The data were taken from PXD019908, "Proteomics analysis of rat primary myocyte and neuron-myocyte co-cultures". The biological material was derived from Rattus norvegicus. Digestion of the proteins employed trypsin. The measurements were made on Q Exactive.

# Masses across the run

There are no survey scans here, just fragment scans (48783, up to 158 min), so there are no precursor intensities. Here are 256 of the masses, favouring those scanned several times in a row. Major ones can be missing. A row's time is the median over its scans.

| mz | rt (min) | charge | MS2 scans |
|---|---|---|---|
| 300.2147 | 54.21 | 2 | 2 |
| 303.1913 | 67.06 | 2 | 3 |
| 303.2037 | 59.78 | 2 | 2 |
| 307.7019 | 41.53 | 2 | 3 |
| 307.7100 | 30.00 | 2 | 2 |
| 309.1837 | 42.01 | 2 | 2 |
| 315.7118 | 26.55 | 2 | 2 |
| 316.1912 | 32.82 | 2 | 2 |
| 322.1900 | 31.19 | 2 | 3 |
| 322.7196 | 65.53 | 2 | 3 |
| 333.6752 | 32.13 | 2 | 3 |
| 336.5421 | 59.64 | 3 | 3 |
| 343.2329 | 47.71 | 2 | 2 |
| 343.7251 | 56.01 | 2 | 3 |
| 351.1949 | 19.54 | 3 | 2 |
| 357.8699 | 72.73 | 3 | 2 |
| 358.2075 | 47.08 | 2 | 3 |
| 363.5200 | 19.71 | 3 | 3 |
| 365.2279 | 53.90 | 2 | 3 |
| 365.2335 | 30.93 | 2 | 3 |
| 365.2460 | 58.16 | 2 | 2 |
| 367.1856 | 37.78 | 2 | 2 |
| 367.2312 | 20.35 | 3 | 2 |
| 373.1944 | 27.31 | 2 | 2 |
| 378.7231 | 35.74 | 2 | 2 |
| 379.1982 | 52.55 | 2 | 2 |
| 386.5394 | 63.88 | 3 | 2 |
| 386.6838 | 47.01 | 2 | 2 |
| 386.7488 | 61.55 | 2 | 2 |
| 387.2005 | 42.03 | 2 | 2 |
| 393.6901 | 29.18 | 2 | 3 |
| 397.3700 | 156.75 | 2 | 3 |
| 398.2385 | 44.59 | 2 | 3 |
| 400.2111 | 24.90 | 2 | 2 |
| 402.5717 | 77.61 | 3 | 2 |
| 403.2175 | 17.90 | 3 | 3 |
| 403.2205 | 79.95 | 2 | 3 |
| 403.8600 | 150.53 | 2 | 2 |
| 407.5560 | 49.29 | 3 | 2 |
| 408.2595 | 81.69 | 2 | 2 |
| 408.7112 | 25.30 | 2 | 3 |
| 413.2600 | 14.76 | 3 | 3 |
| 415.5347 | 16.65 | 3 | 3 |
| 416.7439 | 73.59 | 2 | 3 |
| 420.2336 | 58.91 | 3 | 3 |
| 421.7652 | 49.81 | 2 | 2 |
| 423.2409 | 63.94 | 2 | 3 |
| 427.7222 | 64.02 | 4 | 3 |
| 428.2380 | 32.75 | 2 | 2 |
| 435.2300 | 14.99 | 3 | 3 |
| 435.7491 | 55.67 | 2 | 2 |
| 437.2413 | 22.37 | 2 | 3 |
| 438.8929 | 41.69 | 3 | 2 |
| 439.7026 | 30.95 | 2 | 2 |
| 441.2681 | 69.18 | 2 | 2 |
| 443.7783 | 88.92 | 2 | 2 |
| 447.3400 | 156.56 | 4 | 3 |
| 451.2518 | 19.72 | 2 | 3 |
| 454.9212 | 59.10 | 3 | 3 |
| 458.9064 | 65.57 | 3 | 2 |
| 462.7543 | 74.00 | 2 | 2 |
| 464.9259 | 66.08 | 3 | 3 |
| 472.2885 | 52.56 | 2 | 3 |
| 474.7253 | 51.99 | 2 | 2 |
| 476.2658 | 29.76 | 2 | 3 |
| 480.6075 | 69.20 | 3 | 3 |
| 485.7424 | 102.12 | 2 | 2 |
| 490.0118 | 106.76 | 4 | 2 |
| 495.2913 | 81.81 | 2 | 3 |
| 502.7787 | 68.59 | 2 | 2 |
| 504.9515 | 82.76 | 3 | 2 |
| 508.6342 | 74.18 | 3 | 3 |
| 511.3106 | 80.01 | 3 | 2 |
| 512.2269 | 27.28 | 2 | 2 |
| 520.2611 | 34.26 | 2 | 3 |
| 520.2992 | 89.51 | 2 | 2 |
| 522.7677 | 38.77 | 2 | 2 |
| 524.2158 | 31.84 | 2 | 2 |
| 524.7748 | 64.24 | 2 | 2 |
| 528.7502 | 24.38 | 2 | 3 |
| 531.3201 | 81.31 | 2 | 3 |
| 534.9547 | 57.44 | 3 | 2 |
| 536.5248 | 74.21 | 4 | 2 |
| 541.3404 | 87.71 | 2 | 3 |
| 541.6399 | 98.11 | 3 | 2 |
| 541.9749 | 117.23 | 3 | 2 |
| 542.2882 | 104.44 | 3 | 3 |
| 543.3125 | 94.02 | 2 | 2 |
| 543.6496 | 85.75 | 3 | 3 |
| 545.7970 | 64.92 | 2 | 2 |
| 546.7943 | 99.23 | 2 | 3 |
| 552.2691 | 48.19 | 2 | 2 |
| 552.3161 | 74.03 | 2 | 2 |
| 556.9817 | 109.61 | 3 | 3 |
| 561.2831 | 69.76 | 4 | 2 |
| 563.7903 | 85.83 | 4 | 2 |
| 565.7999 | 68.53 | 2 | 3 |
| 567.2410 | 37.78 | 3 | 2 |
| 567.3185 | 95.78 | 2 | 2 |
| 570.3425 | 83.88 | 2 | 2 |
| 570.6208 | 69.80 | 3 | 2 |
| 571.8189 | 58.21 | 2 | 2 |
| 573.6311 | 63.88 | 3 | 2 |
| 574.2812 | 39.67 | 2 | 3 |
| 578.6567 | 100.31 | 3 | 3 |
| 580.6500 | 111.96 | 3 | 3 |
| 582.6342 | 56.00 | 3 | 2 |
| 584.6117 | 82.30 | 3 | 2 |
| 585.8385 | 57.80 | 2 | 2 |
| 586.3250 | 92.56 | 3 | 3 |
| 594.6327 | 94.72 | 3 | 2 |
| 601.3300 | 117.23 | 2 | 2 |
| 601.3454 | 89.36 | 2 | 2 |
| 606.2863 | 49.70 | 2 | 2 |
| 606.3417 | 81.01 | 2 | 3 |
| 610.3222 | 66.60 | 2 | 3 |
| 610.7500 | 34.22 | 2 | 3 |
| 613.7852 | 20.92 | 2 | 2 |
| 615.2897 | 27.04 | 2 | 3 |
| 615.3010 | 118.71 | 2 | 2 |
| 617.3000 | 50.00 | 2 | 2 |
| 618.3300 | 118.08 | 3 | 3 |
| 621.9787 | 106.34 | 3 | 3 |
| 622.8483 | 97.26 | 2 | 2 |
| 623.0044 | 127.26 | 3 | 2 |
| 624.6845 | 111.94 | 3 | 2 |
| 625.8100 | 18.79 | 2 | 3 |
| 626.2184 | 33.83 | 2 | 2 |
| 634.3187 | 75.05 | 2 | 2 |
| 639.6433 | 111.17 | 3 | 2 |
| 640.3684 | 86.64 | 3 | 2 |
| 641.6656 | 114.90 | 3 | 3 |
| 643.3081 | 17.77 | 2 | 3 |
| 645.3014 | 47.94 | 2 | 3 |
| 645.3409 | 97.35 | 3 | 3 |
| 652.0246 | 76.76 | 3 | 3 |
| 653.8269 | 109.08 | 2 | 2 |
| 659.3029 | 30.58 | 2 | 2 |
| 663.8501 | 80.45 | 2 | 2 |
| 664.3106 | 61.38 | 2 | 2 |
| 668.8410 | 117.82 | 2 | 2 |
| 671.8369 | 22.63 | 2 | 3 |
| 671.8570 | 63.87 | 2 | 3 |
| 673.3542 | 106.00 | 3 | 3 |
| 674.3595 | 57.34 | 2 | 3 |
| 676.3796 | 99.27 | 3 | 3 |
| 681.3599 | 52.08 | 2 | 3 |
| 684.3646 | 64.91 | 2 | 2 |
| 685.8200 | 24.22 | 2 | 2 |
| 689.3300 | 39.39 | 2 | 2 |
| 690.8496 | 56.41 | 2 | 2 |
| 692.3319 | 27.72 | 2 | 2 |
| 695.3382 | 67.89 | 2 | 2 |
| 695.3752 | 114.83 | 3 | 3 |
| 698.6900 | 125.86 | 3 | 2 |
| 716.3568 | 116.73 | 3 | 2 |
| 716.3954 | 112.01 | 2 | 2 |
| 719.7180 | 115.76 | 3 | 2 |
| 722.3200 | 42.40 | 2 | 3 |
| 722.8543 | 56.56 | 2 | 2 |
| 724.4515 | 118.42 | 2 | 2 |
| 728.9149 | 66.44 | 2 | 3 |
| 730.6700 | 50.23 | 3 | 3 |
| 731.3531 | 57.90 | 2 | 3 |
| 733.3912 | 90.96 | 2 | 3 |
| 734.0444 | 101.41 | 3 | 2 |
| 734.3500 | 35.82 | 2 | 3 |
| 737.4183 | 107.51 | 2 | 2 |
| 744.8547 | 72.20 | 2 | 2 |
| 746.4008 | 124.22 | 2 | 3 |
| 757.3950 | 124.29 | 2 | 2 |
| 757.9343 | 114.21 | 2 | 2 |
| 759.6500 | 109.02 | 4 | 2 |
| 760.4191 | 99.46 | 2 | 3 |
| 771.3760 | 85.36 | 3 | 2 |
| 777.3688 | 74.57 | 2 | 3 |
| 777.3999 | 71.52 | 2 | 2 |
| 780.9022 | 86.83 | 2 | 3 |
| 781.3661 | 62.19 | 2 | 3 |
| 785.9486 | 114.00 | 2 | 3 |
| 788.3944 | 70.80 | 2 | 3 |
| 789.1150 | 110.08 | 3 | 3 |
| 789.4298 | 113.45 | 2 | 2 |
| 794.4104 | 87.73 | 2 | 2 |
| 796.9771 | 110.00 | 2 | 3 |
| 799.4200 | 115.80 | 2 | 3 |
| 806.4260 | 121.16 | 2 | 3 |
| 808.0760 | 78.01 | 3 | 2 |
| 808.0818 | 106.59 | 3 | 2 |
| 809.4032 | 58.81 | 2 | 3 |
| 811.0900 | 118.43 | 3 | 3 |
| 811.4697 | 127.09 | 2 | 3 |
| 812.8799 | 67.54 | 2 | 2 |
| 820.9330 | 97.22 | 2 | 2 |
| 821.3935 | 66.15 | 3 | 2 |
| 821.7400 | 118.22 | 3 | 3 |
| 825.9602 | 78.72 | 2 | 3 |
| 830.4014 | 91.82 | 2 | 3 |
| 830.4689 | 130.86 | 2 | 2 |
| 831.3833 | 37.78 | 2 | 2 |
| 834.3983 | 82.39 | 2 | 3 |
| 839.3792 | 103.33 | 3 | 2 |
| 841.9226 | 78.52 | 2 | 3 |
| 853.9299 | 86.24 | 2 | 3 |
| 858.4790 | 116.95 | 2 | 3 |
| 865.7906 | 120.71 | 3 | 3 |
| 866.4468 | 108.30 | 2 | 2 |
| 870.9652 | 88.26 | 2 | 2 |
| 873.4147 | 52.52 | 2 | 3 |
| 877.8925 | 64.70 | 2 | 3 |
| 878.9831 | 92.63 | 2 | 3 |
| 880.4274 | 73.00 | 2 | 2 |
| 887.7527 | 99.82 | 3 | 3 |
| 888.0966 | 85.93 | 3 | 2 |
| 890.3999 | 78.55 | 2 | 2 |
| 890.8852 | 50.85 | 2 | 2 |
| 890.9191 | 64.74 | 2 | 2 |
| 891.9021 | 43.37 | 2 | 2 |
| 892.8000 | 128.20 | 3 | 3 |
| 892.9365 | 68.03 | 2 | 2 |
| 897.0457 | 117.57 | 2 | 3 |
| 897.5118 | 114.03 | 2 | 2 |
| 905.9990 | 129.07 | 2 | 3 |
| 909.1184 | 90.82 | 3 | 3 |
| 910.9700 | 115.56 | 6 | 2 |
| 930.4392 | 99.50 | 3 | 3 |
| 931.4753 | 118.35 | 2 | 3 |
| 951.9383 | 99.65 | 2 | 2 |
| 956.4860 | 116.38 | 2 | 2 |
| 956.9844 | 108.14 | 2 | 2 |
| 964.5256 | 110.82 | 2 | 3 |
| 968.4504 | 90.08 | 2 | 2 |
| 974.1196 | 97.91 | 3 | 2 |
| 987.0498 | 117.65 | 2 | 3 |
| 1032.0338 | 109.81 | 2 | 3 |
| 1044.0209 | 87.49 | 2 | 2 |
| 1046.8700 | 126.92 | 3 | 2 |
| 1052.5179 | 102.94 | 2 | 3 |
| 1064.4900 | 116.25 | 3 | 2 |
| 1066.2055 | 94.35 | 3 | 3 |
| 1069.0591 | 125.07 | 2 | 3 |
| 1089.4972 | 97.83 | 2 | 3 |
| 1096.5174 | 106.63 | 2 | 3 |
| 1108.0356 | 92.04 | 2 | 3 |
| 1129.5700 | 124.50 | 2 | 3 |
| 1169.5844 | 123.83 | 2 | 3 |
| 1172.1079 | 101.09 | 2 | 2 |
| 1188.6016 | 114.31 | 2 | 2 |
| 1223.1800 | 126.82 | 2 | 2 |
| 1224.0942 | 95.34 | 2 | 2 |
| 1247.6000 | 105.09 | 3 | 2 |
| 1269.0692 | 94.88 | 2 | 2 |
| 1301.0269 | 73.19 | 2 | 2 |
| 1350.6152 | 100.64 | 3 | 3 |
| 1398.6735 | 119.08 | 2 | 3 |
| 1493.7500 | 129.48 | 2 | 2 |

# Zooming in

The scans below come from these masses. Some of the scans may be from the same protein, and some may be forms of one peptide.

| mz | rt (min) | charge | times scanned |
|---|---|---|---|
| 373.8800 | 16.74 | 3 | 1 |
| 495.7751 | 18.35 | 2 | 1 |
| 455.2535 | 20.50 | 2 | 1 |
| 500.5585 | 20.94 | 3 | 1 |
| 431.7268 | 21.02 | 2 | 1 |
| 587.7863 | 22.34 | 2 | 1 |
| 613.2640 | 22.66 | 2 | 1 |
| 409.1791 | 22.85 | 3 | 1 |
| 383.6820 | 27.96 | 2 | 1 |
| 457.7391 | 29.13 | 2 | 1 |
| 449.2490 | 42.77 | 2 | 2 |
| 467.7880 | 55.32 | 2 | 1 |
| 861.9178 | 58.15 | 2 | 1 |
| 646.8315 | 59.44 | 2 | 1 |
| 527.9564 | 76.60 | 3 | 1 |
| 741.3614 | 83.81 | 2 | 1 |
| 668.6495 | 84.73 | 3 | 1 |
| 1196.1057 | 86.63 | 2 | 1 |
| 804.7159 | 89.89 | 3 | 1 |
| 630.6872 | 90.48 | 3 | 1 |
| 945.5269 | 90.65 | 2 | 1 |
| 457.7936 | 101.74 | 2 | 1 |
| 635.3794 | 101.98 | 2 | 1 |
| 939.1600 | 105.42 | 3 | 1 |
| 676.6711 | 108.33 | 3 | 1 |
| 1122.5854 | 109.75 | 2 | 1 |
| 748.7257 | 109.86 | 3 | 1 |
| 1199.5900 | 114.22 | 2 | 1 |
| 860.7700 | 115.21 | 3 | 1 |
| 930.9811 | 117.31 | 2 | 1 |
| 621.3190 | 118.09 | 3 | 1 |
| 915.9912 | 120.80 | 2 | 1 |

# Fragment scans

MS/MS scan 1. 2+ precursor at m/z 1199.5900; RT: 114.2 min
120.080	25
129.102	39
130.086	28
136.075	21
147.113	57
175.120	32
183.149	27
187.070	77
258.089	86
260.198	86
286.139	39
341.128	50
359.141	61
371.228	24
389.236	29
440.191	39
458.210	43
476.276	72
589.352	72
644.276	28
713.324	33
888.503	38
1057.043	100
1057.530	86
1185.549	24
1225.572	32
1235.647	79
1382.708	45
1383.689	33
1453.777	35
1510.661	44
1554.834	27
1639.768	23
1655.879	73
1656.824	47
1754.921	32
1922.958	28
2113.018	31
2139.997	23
Best match: GEVPC(cam)TVTTAFPLDEAVLSELK, carrying a sodium ion in place of a proton (+21.982 Da) at an undetermined site
Assignment confidence: high, 90%
Peaks accounted for: immonium F = 120.080, y1-H2O = 129.102, y1-NH3 = 130.086, y1 = 147.113, b2 = 187.070, internal-PC(cam) = 258.089, y2 = 260.198, b3 = 286.139, internal-PC(cam)T-H2O = 341.128, internal-PC(cam)T = 359.141, y3-H2O = 371.228, y3 = 389.236, internal-VPC(cam)T = 458.210, y4 = 476.276, y5 = 589.352, b6 = 644.276, y8 = 888.503, y19++ = 1057.043, y11 = 1235.647, y12 = 1382.708, y13 = 1453.777, b14 = 1510.661, y15 = 1655.879, y16 = 1754.921, y19 = 2113.018

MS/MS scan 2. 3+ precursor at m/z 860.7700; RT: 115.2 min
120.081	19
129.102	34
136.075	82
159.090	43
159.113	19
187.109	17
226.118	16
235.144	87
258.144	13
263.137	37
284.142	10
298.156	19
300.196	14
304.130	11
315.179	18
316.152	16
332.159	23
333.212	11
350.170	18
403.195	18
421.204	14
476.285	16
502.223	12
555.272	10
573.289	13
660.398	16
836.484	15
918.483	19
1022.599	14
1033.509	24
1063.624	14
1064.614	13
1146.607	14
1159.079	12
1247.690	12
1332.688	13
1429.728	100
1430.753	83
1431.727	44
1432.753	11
Best match: VYSAVSDLWKPWLDEEAISTLR with an M+2 precursor
Assignment confidence: high, 90%
Peaks accounted for: immonium Y = 136.075, immonium W = 159.090, internal-VS-CO = 159.113, internal-VS = 187.109, a2 = 235.144, internal-SAV = 258.144, b2 = 263.137, internal-WK = 315.179, b3-H2O = 332.159, b3 = 350.170, b4-H2O = 403.195, b4 = 421.204, y4 = 476.285, y6 = 660.398, y8 = 918.483, y9 = 1033.509, y10 = 1146.607, y11 = 1332.688, y12 = 1429.728, b12 = 1432.753

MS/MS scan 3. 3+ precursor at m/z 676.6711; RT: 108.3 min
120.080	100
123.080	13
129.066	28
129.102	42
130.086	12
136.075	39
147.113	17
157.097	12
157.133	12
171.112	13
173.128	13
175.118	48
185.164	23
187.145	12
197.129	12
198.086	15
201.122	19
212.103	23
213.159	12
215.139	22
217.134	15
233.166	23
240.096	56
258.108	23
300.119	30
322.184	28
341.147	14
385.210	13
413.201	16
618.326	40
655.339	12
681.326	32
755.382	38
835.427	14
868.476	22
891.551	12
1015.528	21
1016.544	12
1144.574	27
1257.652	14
Best match: EQTPSDLLEFLHSQIDR
Assignment confidence: very high, 99%
Peaks accounted for: immonium F = 120.080, y1 = 175.118, b2-H2O = 240.096, b2 = 258.108, internal-PSD = 300.119, b3-H2O = 341.147, internal-PSDL = 413.201, y5 = 618.326, y6 = 755.382, y14++ = 835.427, y7 = 868.476, y8 = 1015.528, y9 = 1144.574, y10 = 1257.652

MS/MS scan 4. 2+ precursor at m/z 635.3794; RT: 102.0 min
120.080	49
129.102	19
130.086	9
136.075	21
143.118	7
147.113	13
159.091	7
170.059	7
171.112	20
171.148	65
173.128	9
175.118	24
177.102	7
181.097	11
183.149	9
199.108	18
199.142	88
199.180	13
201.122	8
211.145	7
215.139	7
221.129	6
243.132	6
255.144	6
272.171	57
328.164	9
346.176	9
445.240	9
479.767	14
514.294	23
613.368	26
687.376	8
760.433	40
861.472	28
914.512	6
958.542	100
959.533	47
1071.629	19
Best match: VVLPTFVLEPR
Assignment confidence: very high, 99%
Peaks accounted for: immonium F = 120.080, internal-PT-CO = 171.112, a2 = 171.148, y1 = 175.118, internal-PT-H2O = 181.097, internal-LP-CO = 183.149, internal-PT = 199.108, b2 = 199.142, internal-LP = 211.145, internal-LE-CO = 215.139, internal-LE = 243.132, y2-NH3 = 255.144, y2 = 272.171, internal-PTF-H2O = 328.164, internal-PTF = 346.176, internal-PTFV = 445.240, y8++ = 479.767, y4 = 514.294, y5 = 613.368, y6 = 760.433, y7 = 861.472, y8 = 958.542, y9 = 1071.629

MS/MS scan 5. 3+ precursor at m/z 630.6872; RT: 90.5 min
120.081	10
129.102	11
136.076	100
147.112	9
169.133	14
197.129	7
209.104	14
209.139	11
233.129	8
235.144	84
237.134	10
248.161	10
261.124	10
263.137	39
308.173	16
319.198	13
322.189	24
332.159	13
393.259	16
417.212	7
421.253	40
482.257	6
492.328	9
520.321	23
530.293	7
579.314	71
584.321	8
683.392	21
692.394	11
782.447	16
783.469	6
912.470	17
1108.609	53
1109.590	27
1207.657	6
Best match: VYVIAHVPVGYLPYATK
Assignment confidence: very high, 99%
Peaks accounted for: y1-H2O = 129.102, immonium Y = 136.076, y1 = 147.112, internal-VP-CO = 169.133, internal-VP = 197.129, internal-AH = 209.104, internal-HV-CO = 209.139, internal-PY-CO = 233.129, a2 = 235.144, internal-HV = 237.134, y2 = 248.161, internal-PY = 261.124, b2 = 263.137, internal-AHV = 308.173, y3 = 319.198, internal-IAH = 322.189, internal-PYA = 332.159, internal-PVGY = 417.212, internal-VIAH = 421.253, y4 = 482.257, internal-PVGYL = 530.293, y5 = 579.314, b6 = 683.392, y6 = 692.394, b7 = 782.447, y8 = 912.470, y10 = 1108.609, y11 = 1207.657

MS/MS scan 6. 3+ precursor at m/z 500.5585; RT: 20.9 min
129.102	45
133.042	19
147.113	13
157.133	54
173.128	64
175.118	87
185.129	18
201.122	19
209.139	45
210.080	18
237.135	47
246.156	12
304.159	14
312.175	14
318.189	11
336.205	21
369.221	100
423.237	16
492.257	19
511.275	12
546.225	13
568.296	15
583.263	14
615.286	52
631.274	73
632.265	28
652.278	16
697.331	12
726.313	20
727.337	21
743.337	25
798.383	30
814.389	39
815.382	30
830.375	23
Best match: HVVSC(cam)SSQDSTHR
Assignment confidence: very high, 99%
Peaks accounted for: immonium C(cam) = 133.042, y1 = 175.118, a2 = 209.139, b2 = 237.135, y2 = 312.175, b3-H2O = 318.189, b3 = 336.205, b4 = 423.237, b5 = 583.263, y5 = 615.286, y11++ = 632.265, b6-H2O = 652.278, y6-NH3 = 726.313, y6 = 743.337, y7 = 830.375

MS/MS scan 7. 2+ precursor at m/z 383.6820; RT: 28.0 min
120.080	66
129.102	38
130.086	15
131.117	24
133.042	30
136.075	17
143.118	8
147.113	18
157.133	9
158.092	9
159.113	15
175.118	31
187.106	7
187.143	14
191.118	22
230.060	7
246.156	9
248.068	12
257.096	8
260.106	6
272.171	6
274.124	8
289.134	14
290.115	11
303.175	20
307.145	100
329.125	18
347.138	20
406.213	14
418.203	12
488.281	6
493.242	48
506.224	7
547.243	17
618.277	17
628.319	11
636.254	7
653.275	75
Best match: FAEDGAR with an M+1 precursor
Assignment confidence: very high, 99%
Peaks accounted for: immonium F = 120.080, y1-NH3 = 158.092, y1 = 175.118, a2 = 191.118, y2 = 246.156, y5++ = 274.124, y3 = 303.175, y4 = 418.203, y5 = 547.243, y6 = 618.277

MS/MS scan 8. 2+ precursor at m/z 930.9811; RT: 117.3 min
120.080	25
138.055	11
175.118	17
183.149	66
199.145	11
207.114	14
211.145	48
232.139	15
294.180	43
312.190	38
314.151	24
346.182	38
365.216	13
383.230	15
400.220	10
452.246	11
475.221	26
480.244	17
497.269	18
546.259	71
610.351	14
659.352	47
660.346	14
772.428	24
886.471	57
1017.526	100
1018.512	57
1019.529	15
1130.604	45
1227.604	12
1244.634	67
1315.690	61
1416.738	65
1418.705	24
Best match: FSPLTANLMNLLAENGR
Assignment confidence: very high, 99%
Peaks accounted for: immonium F = 120.080, y1 = 175.118, internal-PL-CO = 183.149, a2 = 207.114, internal-PL = 211.145, y2 = 232.139, internal-PLT-H2O = 294.180, internal-PLT = 312.190, b3-H2O = 314.151, y3 = 346.182, internal-PLTA = 383.230, internal-LTAN = 400.220, y4 = 475.221, internal-PLTAN = 497.269, y5 = 546.259, internal-PLTANL = 610.351, y6 = 659.352, y7 = 772.428, y8 = 886.471, y9 = 1017.526, y10 = 1130.604, y11-NH3 = 1227.604, y11 = 1244.634, b12 = 1315.690, y13 = 1416.738

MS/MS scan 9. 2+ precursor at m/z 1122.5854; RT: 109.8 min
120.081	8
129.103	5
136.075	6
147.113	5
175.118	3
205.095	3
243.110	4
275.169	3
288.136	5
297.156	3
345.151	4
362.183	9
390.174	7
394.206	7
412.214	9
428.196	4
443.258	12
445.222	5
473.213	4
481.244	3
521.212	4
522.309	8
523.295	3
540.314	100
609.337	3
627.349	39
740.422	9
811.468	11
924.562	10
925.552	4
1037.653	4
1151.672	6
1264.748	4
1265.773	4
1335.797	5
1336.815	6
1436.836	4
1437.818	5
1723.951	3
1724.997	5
Best match: GFGGAMTDATALNILALSPPAQK
Assignment confidence: very high, 99%
Peaks accounted for: immonium F = 120.081, y1-H2O = 129.103, y1 = 147.113, b2 = 205.095, y2 = 275.169, internal-PAQ = 297.156, b5 = 390.174, internal-PPAQ = 394.206, y4 = 443.258, b6 = 521.212, y5-NH3 = 523.295, y5 = 540.314, y6-H2O = 609.337, y6 = 627.349, y7 = 740.422, y8 = 811.468, y9 = 924.562, y10 = 1037.653, y11 = 1151.672, y12 = 1264.748, y13 = 1335.797, y14 = 1436.836, y17 = 1723.951

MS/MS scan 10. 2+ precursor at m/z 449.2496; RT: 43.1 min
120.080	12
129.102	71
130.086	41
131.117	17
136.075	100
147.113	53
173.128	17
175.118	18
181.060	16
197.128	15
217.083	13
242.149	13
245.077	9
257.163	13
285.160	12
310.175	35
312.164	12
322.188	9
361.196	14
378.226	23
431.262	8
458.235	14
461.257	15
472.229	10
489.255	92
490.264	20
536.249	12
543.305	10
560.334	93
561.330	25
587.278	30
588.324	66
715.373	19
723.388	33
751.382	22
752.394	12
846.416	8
Best match: RGFQVYK
Assignment confidence: very high, 98%
Peaks accounted for: immonium F = 120.080, y1-H2O = 129.102, y1-NH3 = 130.086, immonium Y = 136.075, y1 = 147.113, y2 = 310.175, b3 = 361.196, a4 = 461.257, b4-NH3 = 472.229, b4 = 489.255, b5 = 588.324, a6 = 723.388, b6 = 751.382

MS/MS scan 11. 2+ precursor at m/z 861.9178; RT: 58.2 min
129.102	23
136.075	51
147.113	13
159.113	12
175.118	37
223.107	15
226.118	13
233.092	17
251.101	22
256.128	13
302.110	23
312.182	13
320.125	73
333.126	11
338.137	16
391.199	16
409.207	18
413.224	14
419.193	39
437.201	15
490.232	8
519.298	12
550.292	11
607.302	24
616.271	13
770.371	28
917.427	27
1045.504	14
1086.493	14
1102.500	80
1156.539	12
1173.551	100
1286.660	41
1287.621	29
Best match: YSSVIAGQFYGHTHR
Assignment confidence: very high, 99%
Peaks accounted for: immonium Y = 136.075, y1 = 175.118, a2 = 223.107, b2-H2O = 233.092, b2 = 251.101, y2 = 312.182, b3-H2O = 320.125, b3 = 338.137, a4 = 409.207, y3 = 413.224, b4-H2O = 419.193, b4 = 437.201, b5 = 550.292, y5 = 607.302, y6 = 770.371, y7 = 917.427, y8 = 1045.504, y9 = 1102.500, b11-NH3 = 1156.539, b11 = 1173.551, y11 = 1286.660

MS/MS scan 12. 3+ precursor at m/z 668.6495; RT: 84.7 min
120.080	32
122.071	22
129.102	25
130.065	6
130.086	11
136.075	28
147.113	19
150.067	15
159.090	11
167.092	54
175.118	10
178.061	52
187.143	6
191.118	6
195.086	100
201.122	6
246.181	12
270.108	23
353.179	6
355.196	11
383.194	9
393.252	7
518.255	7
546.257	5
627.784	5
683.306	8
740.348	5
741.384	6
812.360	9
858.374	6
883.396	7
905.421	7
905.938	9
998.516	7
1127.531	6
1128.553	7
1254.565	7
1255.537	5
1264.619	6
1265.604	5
Best match: GHPGDIYHEAWANYFVK
Assignment confidence: very high, 99%
Peaks accounted for: immonium F = 120.080, y1-H2O = 129.102, y1-NH3 = 130.086, immonium Y = 136.075, y1 = 147.113, immonium W = 159.090, a2 = 167.092, b2 = 195.086, y2 = 246.181, internal-PGD = 270.108, internal-PGDI = 383.194, y3 = 393.252, internal-PGDIY = 546.257, b7 = 740.348, y6 = 741.384, y15++ = 905.421, y8 = 998.516, y9 = 1127.531, y10 = 1264.619

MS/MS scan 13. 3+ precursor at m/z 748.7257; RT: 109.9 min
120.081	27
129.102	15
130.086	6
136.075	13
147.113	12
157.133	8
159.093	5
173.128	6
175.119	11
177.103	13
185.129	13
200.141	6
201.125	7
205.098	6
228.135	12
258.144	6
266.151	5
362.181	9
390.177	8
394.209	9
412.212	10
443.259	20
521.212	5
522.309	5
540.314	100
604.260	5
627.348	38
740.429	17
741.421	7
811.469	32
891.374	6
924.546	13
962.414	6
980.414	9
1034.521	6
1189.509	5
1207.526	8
Same neutral mass as scan 9, at another charge and at about the same time. The peaks in common include scan 9's b6, y1, y4, y5, y6, y7, y8 and y9.
Best match: GFGGAMTDATALNILALSPPAQK
Assignment confidence: very high, 99%
Peaks accounted for: immonium F = 120.081, y1-H2O = 129.102, y1-NH3 = 130.086, y1 = 147.113, internal-AL-CO = 157.133, internal-LS-CO = 173.128, a2 = 177.103, internal-AL = 185.129, internal-LN-CO = 200.141, internal-LS = 201.125, b2 = 205.098, internal-LN = 228.135, y2-NH3 = 258.144, internal-PPA = 266.151, a5 = 362.181, b5 = 390.177, internal-PPAQ = 394.209, y4 = 443.259, b6 = 521.212, y5 = 540.314, b7-H2O = 604.260, y6 = 627.348, y7 = 740.429, y8 = 811.469, b10-H2O = 891.374, y9 = 924.546, b11-H2O = 962.414, b11 = 980.414, b13-H2O = 1189.509, b13 = 1207.526

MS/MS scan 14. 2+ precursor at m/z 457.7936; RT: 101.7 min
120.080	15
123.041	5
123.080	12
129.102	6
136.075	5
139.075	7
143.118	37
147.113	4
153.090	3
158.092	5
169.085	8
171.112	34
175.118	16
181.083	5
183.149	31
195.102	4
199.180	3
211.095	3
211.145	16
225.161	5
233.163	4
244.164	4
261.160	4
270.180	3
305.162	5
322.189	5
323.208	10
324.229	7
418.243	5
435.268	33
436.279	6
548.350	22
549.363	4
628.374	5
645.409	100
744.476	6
Best match: GLVPILFR
Assignment confidence: very high, 99%
Peaks accounted for: immonium F = 120.080, a2 = 143.118, y1-NH3 = 158.092, b2 = 171.112, y1 = 175.118, internal-PI-CO = 183.149, internal-PI = 211.145, internal-LF-CO = 233.163, internal-LF = 261.160, b3 = 270.180, y2-NH3 = 305.162, y2 = 322.189, y5++ = 323.208, internal-PIL = 324.229, y3-NH3 = 418.243, y3 = 435.268, y4 = 548.350, y5-NH3 = 628.374, y5 = 645.409, y6 = 744.476

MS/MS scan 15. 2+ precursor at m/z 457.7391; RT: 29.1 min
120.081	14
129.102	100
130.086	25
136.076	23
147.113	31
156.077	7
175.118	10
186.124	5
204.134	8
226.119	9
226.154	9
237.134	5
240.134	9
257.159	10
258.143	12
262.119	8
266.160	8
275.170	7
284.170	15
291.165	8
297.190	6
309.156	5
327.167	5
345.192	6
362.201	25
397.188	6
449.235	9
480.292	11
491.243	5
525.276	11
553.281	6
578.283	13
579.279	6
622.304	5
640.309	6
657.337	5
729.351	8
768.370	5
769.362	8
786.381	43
Best match: KGGFYSQK
Assignment confidence: very high, 99%
Peaks accounted for: immonium F = 120.081, y1-H2O = 129.102, y1-NH3 = 130.086, immonium Y = 136.076, y1 = 147.113, b2 = 186.124, b3-NH3 = 226.119, y2-NH3 = 258.143, internal-GGF = 262.119, y2 = 275.170, y3 = 362.201, precursor-NH3++ = 449.235, y4 = 525.276, b5 = 553.281, b6-H2O = 622.304, b6 = 640.309, y6 = 729.351, b7 = 768.370, y7-NH3 = 769.362, y7 = 786.381

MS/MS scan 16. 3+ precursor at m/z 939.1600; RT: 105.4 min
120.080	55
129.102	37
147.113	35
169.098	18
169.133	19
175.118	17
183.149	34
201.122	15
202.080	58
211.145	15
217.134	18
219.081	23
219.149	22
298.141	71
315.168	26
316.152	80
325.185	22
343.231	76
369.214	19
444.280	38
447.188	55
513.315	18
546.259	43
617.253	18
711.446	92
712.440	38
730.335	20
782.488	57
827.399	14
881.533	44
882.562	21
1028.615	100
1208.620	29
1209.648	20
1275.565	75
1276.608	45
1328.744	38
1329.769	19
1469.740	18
Best match: DSLMVLSDKN(deam)GNPINSVFVAPAVTPVK with an M+2 precursor
Assignment confidence: moderate, 70%
Other contenders: DSLMVLSDKNGN(deam)PINSVFVAPAVTPVK with an M+2 precursor (very low, 10%)
Fragments explained for the first candidate: immonium F = 120.080, y1-H2O = 129.102, y1 = 147.113, internal-AP = 169.098, internal-PI-CO = 183.149, internal-SL = 201.122, internal-NS = 202.080, internal-PI = 211.145, b3-H2O = 298.141, internal-INS = 315.168, b3 = 316.152, internal-NPI = 325.185, y3 = 343.231, internal-PAVT = 369.214, y4 = 444.280, b4 = 447.188, b5 = 546.259, y7 = 711.446, y8 = 782.488, y9 = 881.533, y10 = 1028.615, b12 = 1275.565, y13 = 1328.744

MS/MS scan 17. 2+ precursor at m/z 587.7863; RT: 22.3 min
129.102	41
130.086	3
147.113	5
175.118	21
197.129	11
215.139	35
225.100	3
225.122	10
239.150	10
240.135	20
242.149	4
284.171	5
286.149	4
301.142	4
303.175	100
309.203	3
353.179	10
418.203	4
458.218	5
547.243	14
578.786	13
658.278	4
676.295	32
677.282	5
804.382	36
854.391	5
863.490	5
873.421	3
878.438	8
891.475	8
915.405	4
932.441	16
Best match: ELQKEEDQR
Assignment confidence: very high, 99%
Peaks accounted for: y1 = 175.118, a2 = 215.139, b2-H2O = 225.122, internal-LQ = 242.149, y2-NH3 = 286.149, y2 = 303.175, b3-H2O = 353.179, y3 = 418.203, y4 = 547.243, precursor-H2O++ = 578.786, y5-H2O = 658.278, y5 = 676.295, y6 = 804.382, b7-H2O = 854.391, y7-NH3 = 915.405, y7 = 932.441

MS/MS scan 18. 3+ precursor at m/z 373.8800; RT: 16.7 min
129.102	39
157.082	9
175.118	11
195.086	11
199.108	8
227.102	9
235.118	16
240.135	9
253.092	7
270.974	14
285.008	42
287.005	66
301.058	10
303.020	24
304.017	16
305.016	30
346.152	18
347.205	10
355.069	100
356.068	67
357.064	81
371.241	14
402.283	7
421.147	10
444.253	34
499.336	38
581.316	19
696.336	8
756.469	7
Best match: HPEEKPVRK
Assignment confidence: high, 90%
Peaks accounted for: y1-H2O = 129.102, b2 = 235.118, b3-H2O = 346.152, y3 = 402.283, y4 = 499.336, y6 = 756.469

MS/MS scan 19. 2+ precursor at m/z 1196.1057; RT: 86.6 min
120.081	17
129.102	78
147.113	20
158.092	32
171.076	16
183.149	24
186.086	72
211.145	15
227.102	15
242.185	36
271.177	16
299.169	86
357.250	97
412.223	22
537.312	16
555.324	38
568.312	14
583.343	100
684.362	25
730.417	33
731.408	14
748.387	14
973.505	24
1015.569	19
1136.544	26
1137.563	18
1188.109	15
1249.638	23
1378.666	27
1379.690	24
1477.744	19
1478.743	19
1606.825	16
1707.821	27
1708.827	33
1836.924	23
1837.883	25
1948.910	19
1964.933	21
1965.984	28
Best match: NALKQETEVELYNEFPEPIK
Assignment confidence: very high, 99%
Peaks accounted for: immonium F = 120.081, y1-H2O = 129.102, y1 = 147.113, a2 = 158.092, internal-PI-CO = 183.149, b2 = 186.086, internal-PI = 211.145, internal-PE = 227.102, y2-H2O = 242.185, a3 = 271.177, b3 = 299.169, y3 = 357.250, b5-H2O = 537.312, b5 = 555.324, y5 = 583.343, b6 = 684.362, y6 = 730.417, y8 = 973.505, y9 = 1136.544, y10 = 1249.638, y11 = 1378.666, y12 = 1477.744, y12 M+1 = 1478.743, y13 = 1606.825, y14 = 1707.821, y14 M+1 = 1708.827, y15 = 1836.924, y16 = 1964.933

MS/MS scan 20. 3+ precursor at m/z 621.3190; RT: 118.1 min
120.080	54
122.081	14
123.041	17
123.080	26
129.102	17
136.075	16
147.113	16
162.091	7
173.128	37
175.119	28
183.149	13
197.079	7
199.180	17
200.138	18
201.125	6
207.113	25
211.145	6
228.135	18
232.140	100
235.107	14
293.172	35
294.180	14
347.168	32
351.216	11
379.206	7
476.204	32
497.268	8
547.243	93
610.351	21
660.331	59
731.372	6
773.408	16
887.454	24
Against scan 8, the neutral mass is about 0.99 Da heavier. Recurring here: that scan's y1 and y2. Shifted by that mass: scan 8's y3 to 347.168, y4 to 476.204, y5 to 547.243, y6 to 660.331, y7 to 773.408.
Best match: FSPLTANLMNLLAEN(deam)GR
Assignment confidence: very high, 99%
Peaks accounted for: immonium F = 120.080, y1 = 175.119, internal-PL-CO = 183.149, internal-NL-CO = 200.138, a2 = 207.113, internal-PL = 211.145, internal-NL = 228.135, y2 = 232.140, b2 = 235.107, y3 = 347.168, y4 = 476.204, internal-PLTAN = 497.268, y5 = 547.243, internal-PLTANL = 610.351, y6 = 660.331, b7 = 731.372, y7 = 773.408, y8 = 887.454

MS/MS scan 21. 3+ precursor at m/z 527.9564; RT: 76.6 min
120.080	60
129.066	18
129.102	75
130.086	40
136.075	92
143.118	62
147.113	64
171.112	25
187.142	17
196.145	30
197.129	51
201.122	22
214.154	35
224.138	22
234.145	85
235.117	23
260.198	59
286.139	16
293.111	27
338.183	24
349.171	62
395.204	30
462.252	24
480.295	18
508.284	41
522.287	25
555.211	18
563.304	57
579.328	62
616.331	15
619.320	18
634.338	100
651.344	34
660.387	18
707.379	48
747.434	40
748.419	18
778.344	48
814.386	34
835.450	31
Best match: SLHGLAQQLATIDSK
Assignment confidence: very high, 99%
Peaks accounted for: y1-H2O = 129.102, y1-NH3 = 130.086, internal-GL-CO = 143.118, y1 = 147.113, internal-GL = 171.112, b2 = 201.122, y2 = 234.145, b3 = 338.183, y3 = 349.171, b4 = 395.204, y4 = 462.252, a5 = 480.295, b5 = 508.284, precursor-NH3+++ = 522.287, y5 = 563.304, b6 = 579.328, y6-H2O = 616.331, y6 = 634.338, b7 = 707.379, y7 = 747.434, b8 = 835.450

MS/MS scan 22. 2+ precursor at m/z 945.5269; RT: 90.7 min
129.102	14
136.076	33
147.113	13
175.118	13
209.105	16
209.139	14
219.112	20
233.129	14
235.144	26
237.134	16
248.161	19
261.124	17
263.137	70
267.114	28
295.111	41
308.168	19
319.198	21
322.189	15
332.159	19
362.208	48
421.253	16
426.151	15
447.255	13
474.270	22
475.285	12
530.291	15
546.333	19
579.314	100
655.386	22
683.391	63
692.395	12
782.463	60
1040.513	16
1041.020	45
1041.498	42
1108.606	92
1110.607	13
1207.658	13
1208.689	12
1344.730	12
Same neutral mass as scan 5, in a different charge state and at about the same time. Shared peaks include scan 5's b7, y1, y2, y3, y5, y6, y10 and y11.
Best match: VYVIAHVPVGYLPYATK
Assignment confidence: very high, 99%
Peaks accounted for: y1-H2O = 129.102, immonium Y = 136.076, y1 = 147.113, internal-AH = 209.105, internal-HV-CO = 209.139, internal-PY-CO = 233.129, a2 = 235.144, internal-HV = 237.134, y2 = 248.161, internal-PY = 261.124, b2 = 263.137, y3 = 319.198, internal-IAH = 322.189, internal-PYA = 332.159, b3 = 362.208, internal-VIAH = 421.253, b4 = 475.285, b5 = 546.333, y5 = 579.314, b6 = 683.391, y6 = 692.395, b7 = 782.463, y10 = 1108.606, y11 = 1207.658, y12 = 1344.730

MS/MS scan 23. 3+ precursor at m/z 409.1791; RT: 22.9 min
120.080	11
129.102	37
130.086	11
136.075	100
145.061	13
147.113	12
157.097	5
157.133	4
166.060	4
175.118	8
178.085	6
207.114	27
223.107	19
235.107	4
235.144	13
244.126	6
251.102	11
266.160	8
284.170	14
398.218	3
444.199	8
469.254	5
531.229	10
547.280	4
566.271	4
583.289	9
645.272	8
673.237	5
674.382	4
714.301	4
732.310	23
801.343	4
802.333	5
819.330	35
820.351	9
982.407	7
Best match: SGVYSSNSC(cam)HK
Assignment confidence: very high, 99%
Peaks accounted for: y1-H2O = 129.102, y1-NH3 = 130.086, immonium Y = 136.075, b2 = 145.061, y1 = 147.113, internal-GV = 157.097, internal-YS-CO = 223.107, b3 = 244.126, internal-YS = 251.102, y2-H2O = 266.160, y2 = 284.170, y3 = 444.199, y4 = 531.229, y5 = 645.272, y6-H2O = 714.301, y6 = 732.310, y7-H2O = 801.343, y7 = 819.330, y8 = 982.407

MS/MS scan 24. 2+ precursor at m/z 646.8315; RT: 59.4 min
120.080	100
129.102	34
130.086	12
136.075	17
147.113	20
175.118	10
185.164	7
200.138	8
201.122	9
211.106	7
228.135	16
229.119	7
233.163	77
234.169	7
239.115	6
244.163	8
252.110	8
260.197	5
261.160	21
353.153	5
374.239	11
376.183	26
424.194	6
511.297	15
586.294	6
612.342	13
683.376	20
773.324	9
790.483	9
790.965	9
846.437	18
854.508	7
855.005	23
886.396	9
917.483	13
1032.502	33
Best match: FLDAYATHNIK
Assignment confidence: very high, 99%
Peaks accounted for: immonium F = 120.080, y1-H2O = 129.102, y1-NH3 = 130.086, immonium Y = 136.075, y1 = 147.113, internal-NI-CO = 200.138, internal-LD-CO = 201.122, internal-NI = 228.135, internal-LD = 229.119, a2 = 233.163, a2 M+1 = 234.169, internal-TH = 239.115, internal-HN = 252.110, y2 = 260.197, b2 = 261.160, internal-THN = 353.153, y3 = 374.239, b3 = 376.183, internal-ATHN = 424.194, y4 = 511.297, y5 = 612.342, y6 = 683.376, y7 = 846.437, y8 = 917.483, y9 = 1032.502

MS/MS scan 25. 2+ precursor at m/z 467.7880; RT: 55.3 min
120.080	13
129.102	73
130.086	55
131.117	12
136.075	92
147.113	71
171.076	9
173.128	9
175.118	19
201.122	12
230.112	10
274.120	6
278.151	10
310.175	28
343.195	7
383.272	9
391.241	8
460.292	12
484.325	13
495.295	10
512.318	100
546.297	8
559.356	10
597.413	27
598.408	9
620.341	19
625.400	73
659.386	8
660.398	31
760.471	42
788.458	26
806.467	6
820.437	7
Best match: RIIELYK
Assignment confidence: moderate, 65%
Peaks accounted for: y1-H2O = 129.102, y1-NH3 = 130.086, immonium Y = 136.075, y1 = 147.113, y2 = 310.175, b3 = 383.272, a4 = 484.325, b4-NH3 = 495.295, b4 = 512.318, b5 = 625.400, y6-H2O = 760.471, b6 = 788.458

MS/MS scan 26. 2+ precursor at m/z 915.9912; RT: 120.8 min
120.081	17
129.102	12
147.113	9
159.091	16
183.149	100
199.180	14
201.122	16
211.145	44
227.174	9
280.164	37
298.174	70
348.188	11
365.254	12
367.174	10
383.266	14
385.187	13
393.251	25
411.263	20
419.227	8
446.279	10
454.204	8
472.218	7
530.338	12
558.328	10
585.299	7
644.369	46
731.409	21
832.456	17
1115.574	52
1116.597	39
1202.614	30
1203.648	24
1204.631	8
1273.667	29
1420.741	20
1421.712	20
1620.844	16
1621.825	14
Best match: PISLFASPWTSPTWLK
Assignment confidence: very high, 99%
Peaks accounted for: immonium F = 120.081, y1-H2O = 129.102, y1 = 147.113, immonium W = 159.091, a2 = 183.149, internal-IS = 201.122, b2 = 211.145, b3-H2O = 280.164, b3 = 298.174, internal-PWT-H2O = 367.174, a4 = 383.266, internal-PWT = 385.187, b4-H2O = 393.251, b4 = 411.263, internal-SLFA = 419.227, y3 = 446.279, internal-SPWT = 472.218, b5 = 558.328, y5 = 644.369, y6 = 731.409, y7 = 832.456, y9 = 1115.574, y10 = 1202.614, y11 = 1273.667, y12 = 1420.741, y14 = 1620.844

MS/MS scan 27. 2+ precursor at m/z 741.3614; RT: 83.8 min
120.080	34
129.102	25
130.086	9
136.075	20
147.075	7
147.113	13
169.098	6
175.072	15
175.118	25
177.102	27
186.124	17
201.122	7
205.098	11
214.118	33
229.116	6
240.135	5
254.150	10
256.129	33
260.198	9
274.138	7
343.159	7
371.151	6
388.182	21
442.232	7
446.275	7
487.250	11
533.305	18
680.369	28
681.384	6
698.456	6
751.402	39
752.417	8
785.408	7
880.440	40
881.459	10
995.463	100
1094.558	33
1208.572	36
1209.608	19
Best match: SSVNVDEAFSSLAR
Assignment confidence: very high, 99%
Peaks accounted for: immonium F = 120.080, a2 = 147.075, b2 = 175.072, y1 = 175.118, internal-VN-CO = 186.124, internal-SL = 201.122, internal-VN = 214.118, b3-H2O = 256.129, b3 = 274.138, b4-NH3 = 371.151, b4 = 388.182, y4 = 446.275, b5 = 487.250, y5 = 533.305, y6 = 680.369, y7 = 751.402, y8 = 880.440, y9 = 995.463, y10 = 1094.558, y11 = 1208.572

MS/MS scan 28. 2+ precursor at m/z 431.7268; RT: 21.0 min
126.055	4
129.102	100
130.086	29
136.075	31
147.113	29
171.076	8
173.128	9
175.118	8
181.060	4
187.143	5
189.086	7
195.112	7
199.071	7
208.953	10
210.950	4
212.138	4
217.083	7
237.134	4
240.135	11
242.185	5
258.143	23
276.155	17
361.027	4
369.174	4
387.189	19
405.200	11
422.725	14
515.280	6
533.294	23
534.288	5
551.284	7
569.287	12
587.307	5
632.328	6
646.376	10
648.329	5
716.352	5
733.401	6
Best match: ESIKEEK
Assignment confidence: very high, 99%
Peaks accounted for: y1-H2O = 129.102, y1-NH3 = 130.086, y1 = 147.113, a2 = 189.086, b2-H2O = 199.071, b2 = 217.083, internal-IK = 242.185, y2-H2O = 258.143, y2 = 276.155, y3-H2O = 387.189, y3 = 405.200, precursor-H2O++ = 422.725, y4-H2O = 515.280, y4 = 533.294, b5-H2O = 569.287, b5 = 587.307, y5 = 646.376, b6 = 716.352, y6 = 733.401

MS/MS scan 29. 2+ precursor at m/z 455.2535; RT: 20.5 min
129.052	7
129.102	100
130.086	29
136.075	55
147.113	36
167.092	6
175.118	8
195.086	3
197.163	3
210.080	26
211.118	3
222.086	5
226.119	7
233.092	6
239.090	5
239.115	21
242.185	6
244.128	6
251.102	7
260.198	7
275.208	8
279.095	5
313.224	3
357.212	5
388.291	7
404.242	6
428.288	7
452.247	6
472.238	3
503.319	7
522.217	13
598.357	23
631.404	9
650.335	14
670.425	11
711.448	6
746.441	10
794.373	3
Best match: YDKDIKK
Assignment confidence: very high, 99%
Peaks accounted for: y1-H2O = 129.102, y1-NH3 = 130.086, immonium Y = 136.075, y1 = 147.113, a2 = 251.102, y2 = 275.208, b2 = 279.095, internal-KDI = 357.212, y3 = 388.291, internal-DKDI = 472.238, y4 = 503.319, b4 = 522.217, y5 = 631.404, y6 = 746.441

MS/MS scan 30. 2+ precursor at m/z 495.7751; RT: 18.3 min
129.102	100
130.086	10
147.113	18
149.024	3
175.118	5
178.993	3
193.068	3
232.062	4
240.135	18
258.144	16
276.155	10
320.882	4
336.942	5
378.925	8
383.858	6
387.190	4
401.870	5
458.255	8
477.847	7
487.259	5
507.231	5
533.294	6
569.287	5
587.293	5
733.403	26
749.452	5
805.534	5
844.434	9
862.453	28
Against scan 28, the neutral mass is about 128.10 Da heavier. Shared peaks include scan 28's y1, y2, y4 and y6. Shifted by that mass: scan 28's b6 to 844.434 (b7 here).
Best match: KESIKEEK
Assignment confidence: very high, 99%
Peaks accounted for: y1-H2O = 129.102, y1-NH3 = 130.086, y1 = 147.113, b2-H2O = 240.135, b2 = 258.144, y2 = 276.155, y3-H2O = 387.190, b4 = 458.255, precursor-NH3++ = 487.259, y4 = 533.294, y6 = 733.403, b7 = 844.434, y7 = 862.453

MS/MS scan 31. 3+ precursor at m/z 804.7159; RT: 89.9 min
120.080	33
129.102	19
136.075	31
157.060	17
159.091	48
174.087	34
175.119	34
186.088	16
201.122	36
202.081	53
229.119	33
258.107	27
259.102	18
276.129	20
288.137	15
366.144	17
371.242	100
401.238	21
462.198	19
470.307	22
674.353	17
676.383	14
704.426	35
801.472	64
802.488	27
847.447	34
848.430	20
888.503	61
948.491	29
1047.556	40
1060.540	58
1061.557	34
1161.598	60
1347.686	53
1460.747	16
Best match: NSGQEASFMIWTGDSPPHVPVR
Assignment confidence: very high, 99%
Peaks accounted for: immonium F = 120.080, immonium W = 159.091, a2 = 174.087, y1 = 175.119, internal-GQ = 186.088, b2 = 202.081, internal-QE = 258.107, b3 = 259.102, y3 = 371.242, y7++ = 401.238, y4 = 470.307, y12++ = 674.353, y6 = 704.426, y7 = 801.472, y8 = 888.503, y10 = 1060.540, y11 = 1161.598, y12 = 1347.686, y13 = 1460.747

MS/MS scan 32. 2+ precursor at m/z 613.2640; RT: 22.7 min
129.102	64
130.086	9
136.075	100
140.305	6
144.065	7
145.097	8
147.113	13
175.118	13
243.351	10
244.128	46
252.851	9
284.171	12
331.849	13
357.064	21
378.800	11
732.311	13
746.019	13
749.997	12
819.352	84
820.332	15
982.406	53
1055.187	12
Same neutral mass as scan 23, in a different charge state and at about the same time. Recurring here: scan 23's b3, y1, y2, y6 and y8.
Best match: SGVYSSNSC(cam)HK
Assignment confidence: very high, 99%
Peaks accounted for: y1-H2O = 129.102, y1-NH3 = 130.086, immonium Y = 136.075, y1 = 147.113, b3 = 244.128, y2 = 284.171, y6 = 732.311, y7 = 819.352, y8 = 982.406

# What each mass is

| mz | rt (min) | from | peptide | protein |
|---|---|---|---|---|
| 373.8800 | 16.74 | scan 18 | HPEEKPVRK | Csgalnact2 |
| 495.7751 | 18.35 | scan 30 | KESIKEEK | Sec62 |
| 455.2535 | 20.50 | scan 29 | YDKDIKK | Sec62 |
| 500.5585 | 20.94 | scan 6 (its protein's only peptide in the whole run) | HVVSC(cam)SSQDSTHR | Xrcc1 (rests on one peptide) |
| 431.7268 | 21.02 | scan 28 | ESIKEEK | Sec62 |
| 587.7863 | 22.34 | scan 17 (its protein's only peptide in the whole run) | ELQKEEDQR | Trip10 (rests on one peptide) |
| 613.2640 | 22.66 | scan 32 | SGVYSSNSC(cam)HK | Ctsh |
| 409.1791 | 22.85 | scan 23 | SGVYSSNSC(cam)HK | Ctsh |
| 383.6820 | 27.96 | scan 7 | FAEDGAR with an M+1 precursor | Fzd1 |
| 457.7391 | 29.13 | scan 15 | KGGFYSQK | Smpdl3a |
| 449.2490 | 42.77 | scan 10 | RGFQVYK | Cyc1 |
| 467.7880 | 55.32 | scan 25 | RIIELYK (uncertain) | - |
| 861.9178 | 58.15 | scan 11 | YSSVIAGQFYGHTHR | Smpdl3a |
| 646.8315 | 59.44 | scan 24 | FLDAYATHNIK | Gba1 |
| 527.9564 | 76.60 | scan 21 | SLHGLAQQLATIDSK | Smpdl3a |
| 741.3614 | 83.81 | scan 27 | SSVNVDEAFSSLAR | Rab13 |
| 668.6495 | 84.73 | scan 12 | GHPGDIYHEAWANYFVK | Gba1 |
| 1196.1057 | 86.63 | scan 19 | NALKQETEVELYNEFPEPIK | Rab7a |
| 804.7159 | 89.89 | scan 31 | NSGQEASFMIWTGDSPPHVPVR | Smpdl3a |
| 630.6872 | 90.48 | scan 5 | VYVIAHVPVGYLPYATK | Smpdl3a |
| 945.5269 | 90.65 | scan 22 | VYVIAHVPVGYLPYATK | Smpdl3a |
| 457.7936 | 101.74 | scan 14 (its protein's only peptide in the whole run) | GLVPILFR | Slc25a51 (rests on one peptide) |
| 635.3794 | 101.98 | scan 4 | VVLPTFVLEPR | a variant or close relative of Osbpl8 |
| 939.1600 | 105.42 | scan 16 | DSLMVLSDKN(deam)GNPINSVFVAPAVTPVK with an M+2 precursor (uncertain) | Smpdl3a |
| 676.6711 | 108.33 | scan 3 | EQTPSDLLEFLHSQIDR | Csgalnact2 |
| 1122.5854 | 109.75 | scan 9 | GFGGAMTDATALNILALSPPAQK | Gba1 |
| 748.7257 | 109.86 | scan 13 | GFGGAMTDATALNILALSPPAQK | Gba1 |
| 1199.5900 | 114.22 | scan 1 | GEVPC(cam)TVTTAFPLDEAVLSELK plus a sodium ion in place of a proton (+21.982 Da), site not determined | Atp5po |
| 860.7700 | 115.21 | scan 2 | VYSAVSDLWKPWLDEEAISTLR with an M+2 precursor | Smpdl3a |
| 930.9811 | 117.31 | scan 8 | FSPLTANLMNLLAENGR | Atp5po |
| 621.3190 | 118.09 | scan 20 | FSPLTANLMNLLAEN(deam)GR | Atp5po |
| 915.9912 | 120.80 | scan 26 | PISLFASPWTSPTWLK | Gba1 |

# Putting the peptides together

- Scans 1, 8 and 20: 2 peptides of ATP synthase peripheral stalk subunit OSCP, mitochondrial (Atp5po, Q06647). These scans cover residues 101-117 and 137-158 of its 213 residues.
- Scans 2, 5, 11, 15, 16, 21, 22 and 31: 7 peptides of Cyclic GMP-AMP phosphodiesterase SMPDL3A (Smpdl3a, Q641Z7). These scans cover residues 94-115, 164-193, 244-260, 279-320 and 384-398 of its 445 residues.
- Scans 3 and 18: 2 peptides of Hexosyltransferase (Csgalnact2, A6IL55). These scans cover residues 114-130 and 166-174 of its 542 residues.
- Scans 9, 12, 13, 24 and 26: 4 peptides of Glucosylceramidase (Gba1, B2RYC9). These scans cover residues 99-121, 190-205 and 218-245 of its 515 residues.
- Scans 28, 29 and 30: 3 peptides of Translocation protein SEC62 (Sec62, Q7TP42). These scans cover residues 309-315 and 334-341 of its 605 residues.